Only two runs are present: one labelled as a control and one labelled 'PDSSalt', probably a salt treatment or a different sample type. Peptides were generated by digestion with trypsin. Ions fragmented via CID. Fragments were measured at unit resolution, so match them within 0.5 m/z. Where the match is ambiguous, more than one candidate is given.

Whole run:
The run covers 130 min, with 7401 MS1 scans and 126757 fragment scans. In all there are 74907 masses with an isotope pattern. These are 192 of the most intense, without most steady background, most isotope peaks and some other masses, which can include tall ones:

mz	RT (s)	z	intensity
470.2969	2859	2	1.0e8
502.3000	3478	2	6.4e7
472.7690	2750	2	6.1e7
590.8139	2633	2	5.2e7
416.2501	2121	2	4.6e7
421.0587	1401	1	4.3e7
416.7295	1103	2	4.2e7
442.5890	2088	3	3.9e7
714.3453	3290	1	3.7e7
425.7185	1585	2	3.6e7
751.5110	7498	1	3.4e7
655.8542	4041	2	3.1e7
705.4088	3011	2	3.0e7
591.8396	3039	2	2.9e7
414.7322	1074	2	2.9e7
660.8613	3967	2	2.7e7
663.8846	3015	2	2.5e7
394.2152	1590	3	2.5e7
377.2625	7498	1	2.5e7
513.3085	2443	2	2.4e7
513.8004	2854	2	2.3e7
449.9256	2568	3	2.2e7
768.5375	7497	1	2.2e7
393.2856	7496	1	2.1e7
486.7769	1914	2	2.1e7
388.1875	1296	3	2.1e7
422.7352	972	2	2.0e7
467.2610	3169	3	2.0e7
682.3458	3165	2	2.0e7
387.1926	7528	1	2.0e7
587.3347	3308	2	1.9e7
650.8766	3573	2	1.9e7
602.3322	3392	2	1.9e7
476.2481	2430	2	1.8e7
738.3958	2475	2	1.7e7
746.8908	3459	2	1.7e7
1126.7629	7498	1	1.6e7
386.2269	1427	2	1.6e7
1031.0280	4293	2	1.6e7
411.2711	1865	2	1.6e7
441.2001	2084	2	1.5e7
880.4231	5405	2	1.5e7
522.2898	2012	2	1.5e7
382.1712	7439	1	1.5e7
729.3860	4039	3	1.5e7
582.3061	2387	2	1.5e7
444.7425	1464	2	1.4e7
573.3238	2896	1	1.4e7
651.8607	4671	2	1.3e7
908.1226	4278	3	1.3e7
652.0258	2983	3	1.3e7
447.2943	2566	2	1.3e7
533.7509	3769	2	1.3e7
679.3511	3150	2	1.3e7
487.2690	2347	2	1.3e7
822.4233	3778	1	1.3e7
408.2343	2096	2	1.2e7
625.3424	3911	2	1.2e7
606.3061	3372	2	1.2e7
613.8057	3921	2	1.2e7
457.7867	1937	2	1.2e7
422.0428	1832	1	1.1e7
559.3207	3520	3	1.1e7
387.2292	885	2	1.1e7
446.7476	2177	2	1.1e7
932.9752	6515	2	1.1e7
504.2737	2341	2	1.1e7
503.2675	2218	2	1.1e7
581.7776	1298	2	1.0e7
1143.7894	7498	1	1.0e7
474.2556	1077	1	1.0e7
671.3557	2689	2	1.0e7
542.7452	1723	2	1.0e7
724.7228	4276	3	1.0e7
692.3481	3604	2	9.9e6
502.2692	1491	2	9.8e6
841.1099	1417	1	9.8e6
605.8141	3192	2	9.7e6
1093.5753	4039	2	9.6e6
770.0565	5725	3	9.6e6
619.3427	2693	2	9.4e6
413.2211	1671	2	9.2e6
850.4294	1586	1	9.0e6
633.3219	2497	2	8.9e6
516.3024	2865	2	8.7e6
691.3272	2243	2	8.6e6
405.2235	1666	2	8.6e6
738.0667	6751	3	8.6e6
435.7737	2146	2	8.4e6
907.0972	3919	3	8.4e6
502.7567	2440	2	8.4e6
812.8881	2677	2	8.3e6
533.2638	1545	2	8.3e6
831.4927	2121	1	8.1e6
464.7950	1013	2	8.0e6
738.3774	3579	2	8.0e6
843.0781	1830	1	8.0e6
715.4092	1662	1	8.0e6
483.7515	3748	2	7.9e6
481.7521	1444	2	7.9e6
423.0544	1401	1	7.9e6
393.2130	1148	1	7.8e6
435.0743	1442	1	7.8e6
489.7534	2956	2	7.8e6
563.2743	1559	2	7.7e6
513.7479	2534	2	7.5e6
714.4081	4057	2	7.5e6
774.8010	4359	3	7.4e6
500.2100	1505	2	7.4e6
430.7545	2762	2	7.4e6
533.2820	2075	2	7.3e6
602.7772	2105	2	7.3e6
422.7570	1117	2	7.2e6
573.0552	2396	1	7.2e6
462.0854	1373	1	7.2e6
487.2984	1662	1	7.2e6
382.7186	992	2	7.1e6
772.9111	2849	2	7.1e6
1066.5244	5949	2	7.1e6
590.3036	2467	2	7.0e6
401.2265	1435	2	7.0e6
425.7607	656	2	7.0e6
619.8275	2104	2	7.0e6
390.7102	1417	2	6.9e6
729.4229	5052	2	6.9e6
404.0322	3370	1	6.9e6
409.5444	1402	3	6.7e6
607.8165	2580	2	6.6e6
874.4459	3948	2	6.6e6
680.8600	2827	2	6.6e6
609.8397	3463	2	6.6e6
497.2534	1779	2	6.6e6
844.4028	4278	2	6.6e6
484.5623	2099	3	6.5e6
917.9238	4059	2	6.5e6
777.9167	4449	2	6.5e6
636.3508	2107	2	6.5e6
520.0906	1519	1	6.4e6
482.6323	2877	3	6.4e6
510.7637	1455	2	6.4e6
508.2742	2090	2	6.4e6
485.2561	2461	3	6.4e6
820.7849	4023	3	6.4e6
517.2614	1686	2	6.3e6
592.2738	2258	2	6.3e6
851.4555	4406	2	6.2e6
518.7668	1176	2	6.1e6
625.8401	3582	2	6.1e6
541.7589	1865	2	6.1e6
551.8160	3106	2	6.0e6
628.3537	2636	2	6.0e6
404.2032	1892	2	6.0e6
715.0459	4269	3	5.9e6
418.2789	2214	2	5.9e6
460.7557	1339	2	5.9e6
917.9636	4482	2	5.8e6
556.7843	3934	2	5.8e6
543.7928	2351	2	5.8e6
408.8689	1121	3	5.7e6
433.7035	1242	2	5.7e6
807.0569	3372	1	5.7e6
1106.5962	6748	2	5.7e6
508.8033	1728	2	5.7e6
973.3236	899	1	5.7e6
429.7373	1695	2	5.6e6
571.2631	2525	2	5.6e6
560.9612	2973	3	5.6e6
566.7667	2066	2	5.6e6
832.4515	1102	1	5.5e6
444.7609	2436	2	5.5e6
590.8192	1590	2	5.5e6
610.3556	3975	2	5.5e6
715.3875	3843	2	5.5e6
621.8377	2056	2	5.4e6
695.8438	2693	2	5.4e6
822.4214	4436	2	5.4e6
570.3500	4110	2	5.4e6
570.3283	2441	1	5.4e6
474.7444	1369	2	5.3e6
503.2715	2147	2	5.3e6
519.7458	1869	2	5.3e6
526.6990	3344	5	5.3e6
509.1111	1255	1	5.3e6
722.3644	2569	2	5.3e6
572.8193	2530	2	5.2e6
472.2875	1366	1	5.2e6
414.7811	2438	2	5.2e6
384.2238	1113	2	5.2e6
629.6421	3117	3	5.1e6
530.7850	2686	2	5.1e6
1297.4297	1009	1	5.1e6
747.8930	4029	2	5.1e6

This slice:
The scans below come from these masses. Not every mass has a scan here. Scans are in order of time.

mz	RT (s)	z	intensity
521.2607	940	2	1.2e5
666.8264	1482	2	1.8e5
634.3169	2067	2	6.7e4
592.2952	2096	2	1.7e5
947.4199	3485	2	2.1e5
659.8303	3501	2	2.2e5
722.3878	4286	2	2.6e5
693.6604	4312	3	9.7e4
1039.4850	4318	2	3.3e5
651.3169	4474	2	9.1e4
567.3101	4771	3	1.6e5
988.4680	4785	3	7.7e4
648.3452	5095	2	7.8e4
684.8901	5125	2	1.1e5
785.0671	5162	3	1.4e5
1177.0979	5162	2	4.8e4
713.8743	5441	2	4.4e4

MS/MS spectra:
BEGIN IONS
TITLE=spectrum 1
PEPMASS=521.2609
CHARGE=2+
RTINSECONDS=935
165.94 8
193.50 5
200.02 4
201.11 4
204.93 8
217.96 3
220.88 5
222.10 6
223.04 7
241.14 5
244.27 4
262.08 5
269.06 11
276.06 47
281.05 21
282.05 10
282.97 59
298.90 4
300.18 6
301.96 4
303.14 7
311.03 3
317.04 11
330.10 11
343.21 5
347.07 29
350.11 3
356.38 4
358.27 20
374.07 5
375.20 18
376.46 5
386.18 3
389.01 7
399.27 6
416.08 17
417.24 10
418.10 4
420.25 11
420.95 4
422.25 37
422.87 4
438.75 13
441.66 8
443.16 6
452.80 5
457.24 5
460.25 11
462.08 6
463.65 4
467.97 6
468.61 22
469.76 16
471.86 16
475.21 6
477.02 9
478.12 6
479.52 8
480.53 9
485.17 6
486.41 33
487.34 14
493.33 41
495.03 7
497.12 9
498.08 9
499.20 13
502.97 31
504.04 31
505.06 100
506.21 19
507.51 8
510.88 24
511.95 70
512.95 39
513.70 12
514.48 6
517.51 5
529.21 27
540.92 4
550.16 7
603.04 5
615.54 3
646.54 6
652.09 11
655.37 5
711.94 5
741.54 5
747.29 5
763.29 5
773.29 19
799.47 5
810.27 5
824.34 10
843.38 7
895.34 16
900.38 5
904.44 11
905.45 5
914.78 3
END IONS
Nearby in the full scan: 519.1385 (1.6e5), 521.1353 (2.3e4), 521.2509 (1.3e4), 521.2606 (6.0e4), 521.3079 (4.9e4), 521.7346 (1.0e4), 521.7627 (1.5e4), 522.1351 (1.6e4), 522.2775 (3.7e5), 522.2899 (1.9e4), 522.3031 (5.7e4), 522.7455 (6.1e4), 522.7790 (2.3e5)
Explained peaks: no ion series assigned
Shortlist: no peptide assigned

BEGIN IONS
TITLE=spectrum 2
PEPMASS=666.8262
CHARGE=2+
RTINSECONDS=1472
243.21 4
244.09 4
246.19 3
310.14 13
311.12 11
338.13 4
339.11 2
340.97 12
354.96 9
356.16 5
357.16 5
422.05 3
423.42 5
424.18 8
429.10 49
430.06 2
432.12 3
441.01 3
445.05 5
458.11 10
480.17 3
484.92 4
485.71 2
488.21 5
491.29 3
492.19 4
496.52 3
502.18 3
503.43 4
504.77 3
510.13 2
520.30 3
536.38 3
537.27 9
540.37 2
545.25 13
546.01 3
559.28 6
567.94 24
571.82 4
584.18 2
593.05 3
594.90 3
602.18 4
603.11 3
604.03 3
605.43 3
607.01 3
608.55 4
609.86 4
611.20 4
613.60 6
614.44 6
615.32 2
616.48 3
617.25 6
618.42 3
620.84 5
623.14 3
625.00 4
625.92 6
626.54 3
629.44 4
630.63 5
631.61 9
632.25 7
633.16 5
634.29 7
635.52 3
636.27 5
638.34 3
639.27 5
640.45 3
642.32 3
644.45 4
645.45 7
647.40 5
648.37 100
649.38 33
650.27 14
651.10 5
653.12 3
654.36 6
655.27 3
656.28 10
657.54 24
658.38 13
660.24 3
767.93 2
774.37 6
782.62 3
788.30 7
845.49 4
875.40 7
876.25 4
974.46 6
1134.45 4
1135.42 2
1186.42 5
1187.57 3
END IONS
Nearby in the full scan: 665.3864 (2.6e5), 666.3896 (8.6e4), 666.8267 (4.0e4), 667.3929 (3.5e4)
Explained peaks: y2+ 246.19; y4+ 458.11; y5+ 545.25; y7+ 774.37; y8+ 845.49; y9+ 974.46; y10+ 1134.45; y10++ 567.94; b4+ 488.21; b5+ 559.28; b6+ 660.24; b7+ 788.30; b8+ 875.40; b11+ 1186.42; y6-NH3+ 656.28; b6-H2O+ 642.32; p-H2O++ 657.54; b8+ 13C 876.25; y10+ 13C 1135.42; b11+ 13C 1187.57
Shortlist: {"VVC[+57.0215]EATQSPDVK": 0.99}

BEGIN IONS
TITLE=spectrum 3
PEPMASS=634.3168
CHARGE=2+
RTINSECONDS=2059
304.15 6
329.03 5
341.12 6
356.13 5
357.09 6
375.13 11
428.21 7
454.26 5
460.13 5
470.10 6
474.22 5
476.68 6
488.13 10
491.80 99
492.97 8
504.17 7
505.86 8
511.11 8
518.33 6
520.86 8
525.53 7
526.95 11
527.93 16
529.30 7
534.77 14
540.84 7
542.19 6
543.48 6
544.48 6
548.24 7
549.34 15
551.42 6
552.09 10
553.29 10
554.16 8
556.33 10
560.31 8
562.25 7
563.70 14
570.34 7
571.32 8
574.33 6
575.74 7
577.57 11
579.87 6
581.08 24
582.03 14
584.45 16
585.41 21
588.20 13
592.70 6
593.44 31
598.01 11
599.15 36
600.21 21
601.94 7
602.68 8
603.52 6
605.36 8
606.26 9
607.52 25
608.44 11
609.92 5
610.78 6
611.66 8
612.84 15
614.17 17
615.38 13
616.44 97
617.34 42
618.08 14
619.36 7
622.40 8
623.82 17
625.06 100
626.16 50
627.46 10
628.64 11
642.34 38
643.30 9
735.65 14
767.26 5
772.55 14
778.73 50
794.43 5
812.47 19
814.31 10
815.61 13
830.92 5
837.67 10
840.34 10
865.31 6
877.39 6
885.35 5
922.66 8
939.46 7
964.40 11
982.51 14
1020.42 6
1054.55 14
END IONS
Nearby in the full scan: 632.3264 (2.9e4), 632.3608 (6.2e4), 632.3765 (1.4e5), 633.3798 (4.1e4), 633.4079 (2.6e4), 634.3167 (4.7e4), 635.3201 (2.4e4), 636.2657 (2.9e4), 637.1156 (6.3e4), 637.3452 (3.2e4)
Explained peaks: y2+ 304.15; y4+ 474.22; y6+ 642.34; y8+ 814.31; y9+ 885.35; y10+ 982.51; y10++ 491.80; y11++ 549.34; b5+ 454.26; b6+ 511.11; b9+ 794.43; b10+ 865.31; b11+ 964.40; p-H2O++ 625.06; y6+ 13C 643.30
Shortlist: {"LGDPAGDPAAVER": 0.99}

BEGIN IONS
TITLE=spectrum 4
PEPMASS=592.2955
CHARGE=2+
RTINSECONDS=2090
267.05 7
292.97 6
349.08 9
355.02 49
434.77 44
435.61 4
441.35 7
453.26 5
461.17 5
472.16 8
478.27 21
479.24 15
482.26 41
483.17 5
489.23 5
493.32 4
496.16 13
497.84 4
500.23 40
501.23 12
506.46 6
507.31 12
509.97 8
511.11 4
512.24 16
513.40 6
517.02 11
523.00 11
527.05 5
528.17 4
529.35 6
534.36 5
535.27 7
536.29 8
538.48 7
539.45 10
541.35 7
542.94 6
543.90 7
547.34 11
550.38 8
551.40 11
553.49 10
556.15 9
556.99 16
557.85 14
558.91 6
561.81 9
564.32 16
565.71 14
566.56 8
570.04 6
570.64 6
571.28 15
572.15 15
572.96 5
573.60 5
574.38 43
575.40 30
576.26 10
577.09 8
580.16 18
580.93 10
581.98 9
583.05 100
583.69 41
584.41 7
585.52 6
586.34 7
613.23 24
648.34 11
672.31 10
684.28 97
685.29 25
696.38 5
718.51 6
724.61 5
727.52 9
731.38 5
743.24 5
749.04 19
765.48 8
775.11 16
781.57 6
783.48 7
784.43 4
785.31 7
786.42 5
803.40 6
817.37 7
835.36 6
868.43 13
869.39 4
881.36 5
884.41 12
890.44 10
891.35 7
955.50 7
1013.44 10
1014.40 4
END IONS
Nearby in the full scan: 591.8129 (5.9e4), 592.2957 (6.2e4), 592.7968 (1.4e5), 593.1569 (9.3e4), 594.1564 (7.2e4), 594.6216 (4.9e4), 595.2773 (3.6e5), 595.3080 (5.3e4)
Explained peaks: y3+ 349.08; y4+ 512.24; y5+ 613.23; y6+ 684.28; y8+ 884.41; y9+ 1013.44; y9++ 507.31; b5+ 500.23; b6+ 571.28; b7+ 672.31; b8+ 835.36; b5-H2O+ 482.26; b8-H2O+ 817.37; p-H2O++ 583.05; b5-H2O+ 13C 483.17; b5+ 13C 501.23; y4+ 13C 513.40; y6+ 13C 685.29; y9+ 13C 1014.40
Shortlist: {"GIETVATYDSK": 0.99}

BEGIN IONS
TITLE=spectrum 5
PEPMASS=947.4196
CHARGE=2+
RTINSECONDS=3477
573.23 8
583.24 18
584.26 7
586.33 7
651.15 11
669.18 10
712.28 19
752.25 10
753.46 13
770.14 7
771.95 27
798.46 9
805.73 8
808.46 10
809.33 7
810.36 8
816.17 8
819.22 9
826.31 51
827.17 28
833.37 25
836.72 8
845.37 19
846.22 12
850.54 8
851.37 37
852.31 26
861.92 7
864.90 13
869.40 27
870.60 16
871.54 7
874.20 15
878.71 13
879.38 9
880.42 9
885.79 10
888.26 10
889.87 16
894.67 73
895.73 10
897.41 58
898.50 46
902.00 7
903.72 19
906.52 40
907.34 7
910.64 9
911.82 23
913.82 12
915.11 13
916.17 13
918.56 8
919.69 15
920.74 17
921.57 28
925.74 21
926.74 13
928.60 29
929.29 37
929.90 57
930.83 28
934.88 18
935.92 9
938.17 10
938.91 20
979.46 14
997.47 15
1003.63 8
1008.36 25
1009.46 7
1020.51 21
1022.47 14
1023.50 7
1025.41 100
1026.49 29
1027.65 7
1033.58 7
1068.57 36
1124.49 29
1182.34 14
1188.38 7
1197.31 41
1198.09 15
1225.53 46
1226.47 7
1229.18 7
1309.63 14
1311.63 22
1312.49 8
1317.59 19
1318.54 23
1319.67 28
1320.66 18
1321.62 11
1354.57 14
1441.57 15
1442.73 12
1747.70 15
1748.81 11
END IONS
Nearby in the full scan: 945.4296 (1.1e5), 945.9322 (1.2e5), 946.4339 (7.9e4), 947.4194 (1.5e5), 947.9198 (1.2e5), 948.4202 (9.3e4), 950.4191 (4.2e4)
Explained peaks: y4+ 583.24; y5+ 712.28; y6+ 826.31; y7+ 897.41; y8+ 1025.41; y9+ 1124.49; y10+ 1225.53; y11+ 1354.57; y12+ 1441.57; y13++ 771.95; y14++ 845.37; b6+ 669.18; b8+ 869.40; b9+ 997.47; b10+ 1068.57; b12+ 1311.63; b15+ 1747.70; y7-H2O+ 879.38; y8-NH3+ 1008.36; b7-H2O+ 752.25; b8-H2O+ 851.37; b9-H2O+ 979.46; y4+ 13C 584.26; y6+ 13C 827.17; b8-H2O+ 13C 852.31; y8-NH3+ 13C 1009.46; y8+ 13C 1026.49; y10+ 13C 1226.47; b12+ 13C 1312.49; y12+ 13C 1442.73; b15+ 13C 1748.81
Shortlist: {"GFFTSETVQANEC[+57.0215]FEK": 0.99}

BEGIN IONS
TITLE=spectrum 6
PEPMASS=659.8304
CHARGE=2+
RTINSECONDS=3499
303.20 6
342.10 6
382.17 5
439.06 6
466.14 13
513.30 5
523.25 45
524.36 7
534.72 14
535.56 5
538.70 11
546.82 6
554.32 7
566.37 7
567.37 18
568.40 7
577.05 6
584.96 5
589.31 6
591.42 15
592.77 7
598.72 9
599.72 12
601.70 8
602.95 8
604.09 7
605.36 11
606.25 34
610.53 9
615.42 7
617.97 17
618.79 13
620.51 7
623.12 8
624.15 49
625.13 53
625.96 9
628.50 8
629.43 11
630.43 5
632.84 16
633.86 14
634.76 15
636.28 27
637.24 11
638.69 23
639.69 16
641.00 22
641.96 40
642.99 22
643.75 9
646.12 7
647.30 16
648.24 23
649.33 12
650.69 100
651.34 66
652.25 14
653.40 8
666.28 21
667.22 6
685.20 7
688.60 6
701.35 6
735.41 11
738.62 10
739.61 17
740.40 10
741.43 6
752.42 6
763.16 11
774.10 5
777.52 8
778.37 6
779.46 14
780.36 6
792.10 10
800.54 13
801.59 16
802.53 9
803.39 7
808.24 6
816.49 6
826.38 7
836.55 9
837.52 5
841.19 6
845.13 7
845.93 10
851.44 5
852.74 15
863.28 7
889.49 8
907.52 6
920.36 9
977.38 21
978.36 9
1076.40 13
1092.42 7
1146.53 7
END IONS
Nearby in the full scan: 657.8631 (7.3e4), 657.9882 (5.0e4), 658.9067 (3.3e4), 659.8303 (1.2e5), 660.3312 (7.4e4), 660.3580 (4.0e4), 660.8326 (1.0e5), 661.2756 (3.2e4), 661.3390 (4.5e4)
Explained peaks: y2+ 303.20; y3+ 466.14; y4+ 523.25; y5+ 636.28; y6+ 735.41; y7+ 863.28; y8+ 920.36; y9+ 977.38; y10+ 1076.40; b3+ 342.10; b4-NH3+ 382.17; b5-NH3+ 439.06; b6-H2O+ 566.37; b7-NH3+ 666.28; b8-NH3+ 779.46; b11-NH3+ 1146.53; p-H2O++ 650.69; y4+ 13C 524.36; y5+ 13C 637.24; b7-NH3+ 13C 667.22; b8-NH3+ 13C 780.36; y9+ 13C 978.36
Shortlist: {"QNVGGQVLGYFH": 0.99}

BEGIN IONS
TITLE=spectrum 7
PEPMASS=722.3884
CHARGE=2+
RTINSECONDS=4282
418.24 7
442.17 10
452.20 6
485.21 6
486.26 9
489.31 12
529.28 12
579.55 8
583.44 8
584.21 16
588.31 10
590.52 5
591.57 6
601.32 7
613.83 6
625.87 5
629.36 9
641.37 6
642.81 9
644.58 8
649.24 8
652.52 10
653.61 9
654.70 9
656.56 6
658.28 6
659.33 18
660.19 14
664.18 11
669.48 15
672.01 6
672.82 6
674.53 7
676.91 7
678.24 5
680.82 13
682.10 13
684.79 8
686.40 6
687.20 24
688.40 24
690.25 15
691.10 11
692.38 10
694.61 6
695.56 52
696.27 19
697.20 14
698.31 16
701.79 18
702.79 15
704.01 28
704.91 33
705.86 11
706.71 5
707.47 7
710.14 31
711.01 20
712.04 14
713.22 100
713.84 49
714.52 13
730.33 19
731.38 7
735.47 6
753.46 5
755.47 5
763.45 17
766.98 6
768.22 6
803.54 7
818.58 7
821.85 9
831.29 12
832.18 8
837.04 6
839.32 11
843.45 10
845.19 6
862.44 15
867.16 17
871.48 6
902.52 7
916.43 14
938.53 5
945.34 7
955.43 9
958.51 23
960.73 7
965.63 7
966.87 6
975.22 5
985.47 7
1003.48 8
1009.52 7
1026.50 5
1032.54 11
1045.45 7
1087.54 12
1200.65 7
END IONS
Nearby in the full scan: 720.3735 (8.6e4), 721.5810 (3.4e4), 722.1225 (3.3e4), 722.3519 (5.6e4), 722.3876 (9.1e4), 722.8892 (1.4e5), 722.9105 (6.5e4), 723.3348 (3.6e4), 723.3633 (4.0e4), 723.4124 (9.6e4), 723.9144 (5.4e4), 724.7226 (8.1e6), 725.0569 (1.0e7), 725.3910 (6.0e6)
Explained peaks: y4+ 418.24; y5+ 489.31; y6+ 588.31; y7+ 659.33; y8+ 730.33; y9+ 843.45; y10+ 958.51; y11+ 1087.54; y12+ 1200.65; b4+ 486.26; b9+ 955.43; b10+ 1026.50; y7-H2O+ 641.37; b5-NH3+ 584.21; b6-H2O+ 696.27; b8-NH3+ 839.32; b10-NH3+ 1009.52; a6+ 686.40; p-H2O++ 713.22; y8+ 13C 731.38
Shortlist: {"QDLEDIAAVALASK": 0.99}

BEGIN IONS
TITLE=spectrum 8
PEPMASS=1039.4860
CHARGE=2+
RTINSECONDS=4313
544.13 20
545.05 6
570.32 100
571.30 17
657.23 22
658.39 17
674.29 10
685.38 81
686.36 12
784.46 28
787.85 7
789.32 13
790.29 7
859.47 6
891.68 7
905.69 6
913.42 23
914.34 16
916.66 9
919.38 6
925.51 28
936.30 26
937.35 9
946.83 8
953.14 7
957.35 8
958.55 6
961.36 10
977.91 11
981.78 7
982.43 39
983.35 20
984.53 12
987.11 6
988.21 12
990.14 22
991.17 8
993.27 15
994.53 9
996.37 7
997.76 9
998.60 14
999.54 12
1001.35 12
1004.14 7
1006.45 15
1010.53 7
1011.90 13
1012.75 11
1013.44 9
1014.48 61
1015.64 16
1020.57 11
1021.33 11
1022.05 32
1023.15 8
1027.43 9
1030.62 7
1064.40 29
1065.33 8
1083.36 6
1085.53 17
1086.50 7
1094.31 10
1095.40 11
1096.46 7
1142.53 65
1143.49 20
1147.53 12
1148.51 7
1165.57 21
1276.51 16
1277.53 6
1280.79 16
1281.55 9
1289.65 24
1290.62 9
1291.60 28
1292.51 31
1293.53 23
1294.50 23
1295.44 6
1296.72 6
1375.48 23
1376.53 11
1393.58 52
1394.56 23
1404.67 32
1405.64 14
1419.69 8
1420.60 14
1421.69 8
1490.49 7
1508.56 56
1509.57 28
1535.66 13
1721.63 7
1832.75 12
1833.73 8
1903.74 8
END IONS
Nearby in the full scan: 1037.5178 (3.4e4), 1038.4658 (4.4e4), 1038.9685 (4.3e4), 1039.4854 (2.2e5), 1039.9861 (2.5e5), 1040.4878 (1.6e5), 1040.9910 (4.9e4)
Explained peaks: y5+ 570.32; y6+ 685.38; y7+ 784.46; y8+ 913.42; y9+ 1014.48; y10+ 1085.53; y11+ 1142.53; y12+ 1289.65; y13+ 1404.67; y14+ 1535.66; y15+ 1721.63; y16++ 925.51; y17++ 990.14; b5+ 674.29; b6+ 789.32; b7+ 936.30; b8+ 993.27; b9+ 1064.40; b10+ 1165.57; b12+ 1393.58; b13+ 1508.56; b16+ 1832.75; b17+ 1903.74; y9-H2O+ 996.37; b5-NH3+ 657.23; b7-NH3+ 919.38; b10-H2O+ 1147.53; b11-H2O+ 1276.51; b12-H2O+ 1375.48; b13-H2O+ 1490.49; p-H2O++ 1030.62; y5+ 13C 571.30; y6+ 13C 686.36; b6+ 13C 790.29; y8+ 13C 914.34; b7+ 13C 937.35; y9+ 13C 1015.64; b9+ 13C 1065.33; y10+ 13C 1086.50; y11+ 13C 1143.49; y12+ 13C 1290.62; b12+ 13C 1394.56; y13+ 13C 1405.64; b13+ 13C 1509.57; b16+ 13C 1833.73
Shortlist: {"VEQWMDFGATEVDPNIAR": 0.99}

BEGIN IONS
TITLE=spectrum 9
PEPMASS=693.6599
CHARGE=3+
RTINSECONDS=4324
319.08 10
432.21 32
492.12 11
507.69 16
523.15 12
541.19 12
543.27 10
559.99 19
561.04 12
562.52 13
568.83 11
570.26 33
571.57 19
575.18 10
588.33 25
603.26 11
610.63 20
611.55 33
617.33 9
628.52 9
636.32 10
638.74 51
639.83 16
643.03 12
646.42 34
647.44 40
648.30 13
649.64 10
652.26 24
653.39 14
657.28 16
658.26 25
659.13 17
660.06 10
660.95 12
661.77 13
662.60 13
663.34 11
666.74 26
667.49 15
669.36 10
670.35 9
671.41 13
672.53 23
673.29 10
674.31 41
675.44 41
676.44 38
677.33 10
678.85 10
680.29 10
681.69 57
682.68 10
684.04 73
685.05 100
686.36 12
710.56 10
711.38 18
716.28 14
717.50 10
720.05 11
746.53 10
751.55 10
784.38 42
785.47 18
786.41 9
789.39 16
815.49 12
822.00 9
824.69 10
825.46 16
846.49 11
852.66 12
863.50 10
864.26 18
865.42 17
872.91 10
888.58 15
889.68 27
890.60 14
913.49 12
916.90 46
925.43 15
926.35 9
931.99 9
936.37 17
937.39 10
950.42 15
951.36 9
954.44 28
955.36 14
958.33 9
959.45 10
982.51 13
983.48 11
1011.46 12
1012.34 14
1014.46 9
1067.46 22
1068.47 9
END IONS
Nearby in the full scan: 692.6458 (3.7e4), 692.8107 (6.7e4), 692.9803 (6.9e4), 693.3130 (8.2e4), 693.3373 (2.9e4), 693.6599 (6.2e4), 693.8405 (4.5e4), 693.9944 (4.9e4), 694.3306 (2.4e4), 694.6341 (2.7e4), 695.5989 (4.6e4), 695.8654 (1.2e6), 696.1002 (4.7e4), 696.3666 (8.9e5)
Explained peaks: y5+ 570.26; y6+ 685.05; y7+ 784.38; y8+ 913.49; y9+ 1014.46; y9++ 507.69; y16++ 925.43; b5+ 674.31; b6+ 789.39; b7+ 936.37; b16++ 916.90; b11-H2O++ 638.74; b4+ or y10++ 543.27; y7+ 13C 785.47; b7+ 13C 937.39
Shortlist: {"VEQWMDFGATEVDPNIAR selected as M+1": 0.99}

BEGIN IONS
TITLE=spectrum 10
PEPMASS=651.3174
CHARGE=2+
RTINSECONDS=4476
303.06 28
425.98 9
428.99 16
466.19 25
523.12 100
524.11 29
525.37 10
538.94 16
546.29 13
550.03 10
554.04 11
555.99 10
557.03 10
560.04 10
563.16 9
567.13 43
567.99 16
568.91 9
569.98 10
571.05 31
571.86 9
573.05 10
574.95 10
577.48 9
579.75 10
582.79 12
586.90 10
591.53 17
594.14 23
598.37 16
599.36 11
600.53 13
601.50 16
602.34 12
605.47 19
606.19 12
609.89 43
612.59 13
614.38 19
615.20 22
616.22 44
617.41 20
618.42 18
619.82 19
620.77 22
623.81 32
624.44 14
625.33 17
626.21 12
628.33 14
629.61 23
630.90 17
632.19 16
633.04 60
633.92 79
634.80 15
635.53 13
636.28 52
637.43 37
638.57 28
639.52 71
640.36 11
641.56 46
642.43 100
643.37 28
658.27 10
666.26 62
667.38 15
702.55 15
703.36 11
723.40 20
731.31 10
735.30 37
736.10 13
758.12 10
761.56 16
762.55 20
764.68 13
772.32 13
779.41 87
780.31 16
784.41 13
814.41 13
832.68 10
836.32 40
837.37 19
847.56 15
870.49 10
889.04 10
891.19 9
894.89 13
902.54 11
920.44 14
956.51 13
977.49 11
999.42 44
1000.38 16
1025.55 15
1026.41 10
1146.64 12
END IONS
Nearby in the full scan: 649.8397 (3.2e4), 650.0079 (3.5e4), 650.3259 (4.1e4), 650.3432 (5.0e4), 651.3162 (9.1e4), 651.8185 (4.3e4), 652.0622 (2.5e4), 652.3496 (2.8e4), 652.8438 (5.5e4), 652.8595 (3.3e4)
Relative to scan 6, the neutral mass is about 17.03 Da lighter. Recurring here: scan 6's y2+, y3+, y4+, y5+, y6+, y8+ and y9+.
Explained peaks: y2+ 303.06; y3+ 466.19; y4+ 523.12; y5+ 636.28; y6+ 735.30; y8+ 920.44; y9+ 977.49; b6+ 567.13; b7+ 666.26; b8+ 779.41; b9+ 836.32; b10+ 999.42; p-H2O++ 642.43; y4+ 13C 524.11; b6+ 13C 567.99; b7+ 13C 667.38; y6+ 13C 736.10; b8+ 13C 780.31; b9+ 13C 837.37; b10+ 13C 1000.38
Shortlist: {"[-17.0265]-QNVGGQVLGYFH": 0.99}

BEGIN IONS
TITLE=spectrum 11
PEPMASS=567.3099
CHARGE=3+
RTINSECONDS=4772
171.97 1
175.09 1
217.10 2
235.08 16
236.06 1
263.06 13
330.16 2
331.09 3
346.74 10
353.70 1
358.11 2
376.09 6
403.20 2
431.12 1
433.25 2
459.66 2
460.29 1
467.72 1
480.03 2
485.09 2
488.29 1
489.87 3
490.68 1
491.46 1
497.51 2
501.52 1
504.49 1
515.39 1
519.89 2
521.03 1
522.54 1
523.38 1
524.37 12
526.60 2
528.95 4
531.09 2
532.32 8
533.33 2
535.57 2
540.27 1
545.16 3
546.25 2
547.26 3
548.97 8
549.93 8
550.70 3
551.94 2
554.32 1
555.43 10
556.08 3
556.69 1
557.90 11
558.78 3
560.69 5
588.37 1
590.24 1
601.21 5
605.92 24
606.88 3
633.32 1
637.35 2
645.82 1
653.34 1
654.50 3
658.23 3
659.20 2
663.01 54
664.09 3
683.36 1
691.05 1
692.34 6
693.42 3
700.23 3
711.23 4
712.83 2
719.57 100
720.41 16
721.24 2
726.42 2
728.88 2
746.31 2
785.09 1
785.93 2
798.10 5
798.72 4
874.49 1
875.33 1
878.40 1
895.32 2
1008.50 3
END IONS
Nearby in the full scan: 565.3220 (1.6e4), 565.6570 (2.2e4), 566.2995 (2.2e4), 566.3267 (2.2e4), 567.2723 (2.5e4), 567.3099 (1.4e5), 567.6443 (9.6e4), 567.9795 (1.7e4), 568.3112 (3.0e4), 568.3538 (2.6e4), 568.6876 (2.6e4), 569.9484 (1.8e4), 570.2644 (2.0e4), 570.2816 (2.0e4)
Explained peaks: y6+ 692.34; y6++ 346.74; y8++ 459.66; y9++ 524.37; y10++ 605.92; y11++ 663.01; y12++ 719.57; b2+ 263.06; b3+ 376.09; b8+ 1008.50; b3-H2O+ 358.11; a2+ 235.08; y6+ 13C 693.42
Shortlist: {"DFLNYELIPGILHR": 0.99}

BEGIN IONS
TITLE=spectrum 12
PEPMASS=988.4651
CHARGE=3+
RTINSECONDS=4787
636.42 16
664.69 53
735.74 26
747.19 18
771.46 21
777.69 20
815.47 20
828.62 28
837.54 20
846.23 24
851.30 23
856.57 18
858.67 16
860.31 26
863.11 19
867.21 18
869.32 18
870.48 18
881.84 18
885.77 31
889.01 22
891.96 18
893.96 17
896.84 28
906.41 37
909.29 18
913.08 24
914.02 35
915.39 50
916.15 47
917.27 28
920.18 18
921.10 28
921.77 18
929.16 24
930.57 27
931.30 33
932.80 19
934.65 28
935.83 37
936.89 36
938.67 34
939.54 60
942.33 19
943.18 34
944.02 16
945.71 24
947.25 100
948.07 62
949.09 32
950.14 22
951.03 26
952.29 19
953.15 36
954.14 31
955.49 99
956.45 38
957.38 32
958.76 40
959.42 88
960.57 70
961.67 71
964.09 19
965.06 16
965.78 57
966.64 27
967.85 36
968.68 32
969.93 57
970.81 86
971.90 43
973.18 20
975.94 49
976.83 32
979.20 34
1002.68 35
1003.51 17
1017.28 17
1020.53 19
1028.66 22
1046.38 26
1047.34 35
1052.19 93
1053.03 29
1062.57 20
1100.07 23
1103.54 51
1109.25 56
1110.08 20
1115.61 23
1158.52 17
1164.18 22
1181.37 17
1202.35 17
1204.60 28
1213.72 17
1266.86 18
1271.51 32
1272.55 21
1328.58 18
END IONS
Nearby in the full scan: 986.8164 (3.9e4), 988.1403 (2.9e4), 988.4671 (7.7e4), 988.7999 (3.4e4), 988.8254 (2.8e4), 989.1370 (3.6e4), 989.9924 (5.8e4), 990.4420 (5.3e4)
Explained peaks: no ion series assigned
Shortlist: none found

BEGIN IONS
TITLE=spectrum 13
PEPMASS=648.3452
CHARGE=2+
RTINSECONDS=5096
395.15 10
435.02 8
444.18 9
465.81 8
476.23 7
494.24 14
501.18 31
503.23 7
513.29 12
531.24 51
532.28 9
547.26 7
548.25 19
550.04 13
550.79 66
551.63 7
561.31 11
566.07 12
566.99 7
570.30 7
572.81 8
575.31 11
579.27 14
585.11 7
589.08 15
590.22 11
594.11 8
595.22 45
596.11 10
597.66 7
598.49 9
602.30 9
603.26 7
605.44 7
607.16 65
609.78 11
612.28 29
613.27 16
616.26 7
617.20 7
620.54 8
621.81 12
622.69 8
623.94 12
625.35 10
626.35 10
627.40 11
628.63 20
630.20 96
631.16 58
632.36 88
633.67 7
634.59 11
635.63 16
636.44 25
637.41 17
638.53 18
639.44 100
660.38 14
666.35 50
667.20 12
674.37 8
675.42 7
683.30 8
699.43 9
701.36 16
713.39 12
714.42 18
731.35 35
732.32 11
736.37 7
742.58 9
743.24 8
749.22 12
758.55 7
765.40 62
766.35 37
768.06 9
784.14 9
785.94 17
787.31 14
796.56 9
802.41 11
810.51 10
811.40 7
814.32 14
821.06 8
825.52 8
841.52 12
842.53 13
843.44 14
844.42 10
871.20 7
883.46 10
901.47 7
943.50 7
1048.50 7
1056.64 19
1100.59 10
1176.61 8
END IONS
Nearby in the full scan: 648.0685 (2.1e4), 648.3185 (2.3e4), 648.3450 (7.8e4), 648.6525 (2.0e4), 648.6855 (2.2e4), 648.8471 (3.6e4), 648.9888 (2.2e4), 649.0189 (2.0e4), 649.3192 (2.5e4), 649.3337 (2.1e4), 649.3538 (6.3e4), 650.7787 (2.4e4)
Explained peaks: y4+ 395.15; y5+ 494.24; y6+ 595.22; y7+ 666.35; y8+ 765.40; b6+ 531.24; b7+ 630.20; b8+ 701.36; b9+ 802.41; b10+ 901.47; b11+ 1048.50; b13+ 1176.61; y5-H2O+ 476.23; b6-H2O+ 513.29; b7-H2O+ 612.28; b8-H2O+ 683.30; b10-H2O+ 883.46; a6+ 503.23; p-H2O++ 639.44; b6+ 13C 532.28; y6+ 13C 596.11; y7+ 13C 667.20; y8+ 13C 766.35
Shortlist: {"SSVSGIVATVFGAT": 0.99}

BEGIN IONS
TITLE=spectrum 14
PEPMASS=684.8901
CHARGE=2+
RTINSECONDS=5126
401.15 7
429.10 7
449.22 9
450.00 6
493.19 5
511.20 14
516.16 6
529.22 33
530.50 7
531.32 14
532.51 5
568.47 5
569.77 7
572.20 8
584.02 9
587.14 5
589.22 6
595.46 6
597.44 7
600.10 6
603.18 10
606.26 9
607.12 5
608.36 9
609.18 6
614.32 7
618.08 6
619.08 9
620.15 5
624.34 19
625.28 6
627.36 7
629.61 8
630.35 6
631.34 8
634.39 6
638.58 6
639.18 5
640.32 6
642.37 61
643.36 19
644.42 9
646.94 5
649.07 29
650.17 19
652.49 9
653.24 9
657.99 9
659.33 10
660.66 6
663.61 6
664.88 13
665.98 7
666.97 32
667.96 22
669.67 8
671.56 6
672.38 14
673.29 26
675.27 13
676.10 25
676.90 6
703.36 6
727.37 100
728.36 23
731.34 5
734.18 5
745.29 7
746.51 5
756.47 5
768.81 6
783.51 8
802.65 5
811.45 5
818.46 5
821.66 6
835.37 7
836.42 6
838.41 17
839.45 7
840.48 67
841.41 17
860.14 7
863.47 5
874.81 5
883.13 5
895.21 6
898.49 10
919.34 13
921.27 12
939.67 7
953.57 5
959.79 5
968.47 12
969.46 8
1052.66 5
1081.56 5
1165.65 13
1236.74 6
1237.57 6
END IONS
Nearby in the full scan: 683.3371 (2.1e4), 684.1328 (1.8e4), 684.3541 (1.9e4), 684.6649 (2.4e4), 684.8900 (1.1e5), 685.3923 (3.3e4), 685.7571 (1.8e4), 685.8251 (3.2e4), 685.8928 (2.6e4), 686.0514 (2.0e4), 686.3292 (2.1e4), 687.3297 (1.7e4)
Explained peaks: y5+ 531.32; y6+ 630.35; y7+ 727.37; y8+ 840.48; y10+ 968.47; y11+ 1081.56; b4+ 401.15; b6+ 529.22; b7+ 642.37; b9+ 838.41; b10+ 953.57; b11+ 1052.66; b12+ 1165.65; b13+ 1236.74; b6-H2O+ 511.20; b7-H2O+ 624.34; a7+ 614.32; p-H2O++ 676.10; y5+ 13C 532.51; b7-H2O+ 13C 625.28; b7+ 13C 643.36; y7+ 13C 728.36; b9+ 13C 839.45; y8+ 13C 841.41; y10+ 13C 969.46; b13+ 13C 1237.57
Shortlist: {"SSILGALPVDVIAN": 0.99}

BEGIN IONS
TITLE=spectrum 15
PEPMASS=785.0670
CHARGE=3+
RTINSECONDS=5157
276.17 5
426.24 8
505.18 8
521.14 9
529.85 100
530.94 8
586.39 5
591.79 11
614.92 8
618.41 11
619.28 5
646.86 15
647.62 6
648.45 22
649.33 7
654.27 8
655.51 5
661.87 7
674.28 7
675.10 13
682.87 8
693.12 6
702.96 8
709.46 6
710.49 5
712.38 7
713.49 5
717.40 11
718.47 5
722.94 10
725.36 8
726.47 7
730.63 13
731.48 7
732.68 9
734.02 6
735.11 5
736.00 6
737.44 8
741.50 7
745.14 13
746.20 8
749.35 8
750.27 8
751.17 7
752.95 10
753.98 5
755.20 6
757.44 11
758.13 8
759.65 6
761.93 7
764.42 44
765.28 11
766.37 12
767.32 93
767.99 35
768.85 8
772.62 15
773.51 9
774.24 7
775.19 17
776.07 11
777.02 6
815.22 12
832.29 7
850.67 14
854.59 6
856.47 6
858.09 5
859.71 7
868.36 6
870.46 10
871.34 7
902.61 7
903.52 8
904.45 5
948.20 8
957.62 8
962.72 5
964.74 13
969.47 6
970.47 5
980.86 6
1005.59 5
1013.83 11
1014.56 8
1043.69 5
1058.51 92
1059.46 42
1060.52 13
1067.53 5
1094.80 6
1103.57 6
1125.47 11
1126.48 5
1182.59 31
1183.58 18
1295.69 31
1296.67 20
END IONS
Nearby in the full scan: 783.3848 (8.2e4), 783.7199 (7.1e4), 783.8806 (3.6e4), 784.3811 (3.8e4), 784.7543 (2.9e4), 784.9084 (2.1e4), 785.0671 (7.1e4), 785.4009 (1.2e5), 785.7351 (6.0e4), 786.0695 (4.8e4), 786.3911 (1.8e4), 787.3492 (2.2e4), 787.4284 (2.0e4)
Explained peaks: y2+ 276.17; y4+ 505.18; y5+ 618.41; y6+ 717.40; y7+ 832.29; y9+ 1058.51; y9++ 529.85; y11++ 614.92; y14++ 750.27; y15++ 815.22; y16++ 850.67; y18++ 964.74; y19++ 1013.83; b5+ 426.24; b7+ 654.27; b8+ 725.36; b9+ 854.59; b10+ 969.47; b12+ 1125.47; b13+ 1182.59; b13++ 591.79; b14+ 1295.69; b14++ 648.45; y5+ 13C 619.28; y6+ 13C 718.47; b10+ 13C 970.47; y9+ 13C 1059.46; b12+ 13C 1126.48; b13+ 13C 1183.58; b14+ 13C 1296.67
Shortlist: {"AAALVDLAEDGVGIPEDVLNDTR": 0.99}

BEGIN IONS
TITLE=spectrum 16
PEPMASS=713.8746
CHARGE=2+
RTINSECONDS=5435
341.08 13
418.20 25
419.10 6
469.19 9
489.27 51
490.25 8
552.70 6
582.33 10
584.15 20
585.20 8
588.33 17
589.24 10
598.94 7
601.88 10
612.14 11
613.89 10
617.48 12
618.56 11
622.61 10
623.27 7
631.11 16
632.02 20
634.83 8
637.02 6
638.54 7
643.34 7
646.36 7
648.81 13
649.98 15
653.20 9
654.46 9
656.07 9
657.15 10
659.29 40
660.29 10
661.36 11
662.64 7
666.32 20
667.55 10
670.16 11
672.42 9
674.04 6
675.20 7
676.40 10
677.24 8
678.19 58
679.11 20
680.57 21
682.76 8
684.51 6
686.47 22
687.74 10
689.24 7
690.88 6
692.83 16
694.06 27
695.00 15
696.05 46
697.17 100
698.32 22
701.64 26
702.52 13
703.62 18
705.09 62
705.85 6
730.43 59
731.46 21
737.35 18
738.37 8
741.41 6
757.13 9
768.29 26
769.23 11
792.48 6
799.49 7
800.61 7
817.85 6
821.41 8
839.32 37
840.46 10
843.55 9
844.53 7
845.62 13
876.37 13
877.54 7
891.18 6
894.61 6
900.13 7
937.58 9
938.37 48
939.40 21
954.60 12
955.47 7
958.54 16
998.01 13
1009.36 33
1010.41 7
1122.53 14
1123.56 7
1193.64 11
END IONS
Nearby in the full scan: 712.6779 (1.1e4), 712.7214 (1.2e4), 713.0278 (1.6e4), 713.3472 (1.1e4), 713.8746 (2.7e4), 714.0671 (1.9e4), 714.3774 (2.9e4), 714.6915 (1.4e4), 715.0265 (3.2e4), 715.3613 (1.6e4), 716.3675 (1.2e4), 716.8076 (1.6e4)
Against scan 7, this peptide measures about 17.03 Da lighter. The peaks in common include that scan's y4+, y5+, y6+, y7+, y8+, y9+ and y10+. Moved by the same mass: that scan's b4+ to 469.19, b9+ to 938.37, b10+ to 1009.36.
Explained peaks: y4+ 418.20; y5+ 489.27; y6+ 588.33; y7+ 659.29; y8+ 730.43; y9+ 843.55; y10+ 958.54; b4+ 469.19; b5+ 584.15; b6+ 697.17; b7+ 768.29; b8+ 839.32; b9+ 938.37; b10+ 1009.36; b11+ 1122.53; b12+ 1193.64; b8-H2O+ 821.41; p-H2O++ 705.09; y4+ 13C 419.10; y5+ 13C 490.25; b5+ 13C 585.20; y7+ 13C 660.29; b6+ 13C 698.32; y8+ 13C 731.46; b7+ 13C 769.23; b8+ 13C 840.46; b9+ 13C 939.40; b10+ 13C 1010.41; b11+ 13C 1123.56
Shortlist: {"[-17.0265]-QDLEDIAAVALASK": 0.99}

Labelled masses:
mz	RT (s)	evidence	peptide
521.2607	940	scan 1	unlabelled
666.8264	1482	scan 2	VVC[+57.0215]EATQSPDVK
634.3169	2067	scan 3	LGDPAGDPAAVER
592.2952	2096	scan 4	GIETVATYDSK
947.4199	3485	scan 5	GFFTSETVQANEC[+57.0215]FEK
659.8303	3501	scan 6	QNVGGQVLGYFH
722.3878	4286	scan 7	QDLEDIAAVALASK
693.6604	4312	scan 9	VEQWMDFGATEVDPNIAR selected as M+1
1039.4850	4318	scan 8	VEQWMDFGATEVDPNIAR
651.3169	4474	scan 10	[-17.0265]-QNVGGQVLGYFH
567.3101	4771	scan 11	DFLNYELIPGILHR
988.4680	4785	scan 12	unlabelled
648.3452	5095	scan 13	SSVSGIVATVFGAT
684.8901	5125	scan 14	SSILGALPVDVIAN
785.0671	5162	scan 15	AAALVDLAEDGVGIPEDVLNDTR
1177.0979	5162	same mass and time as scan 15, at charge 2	AAALVDLAEDGVGIPEDVLNDTR
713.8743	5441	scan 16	[-17.0265]-QDLEDIAAVALASK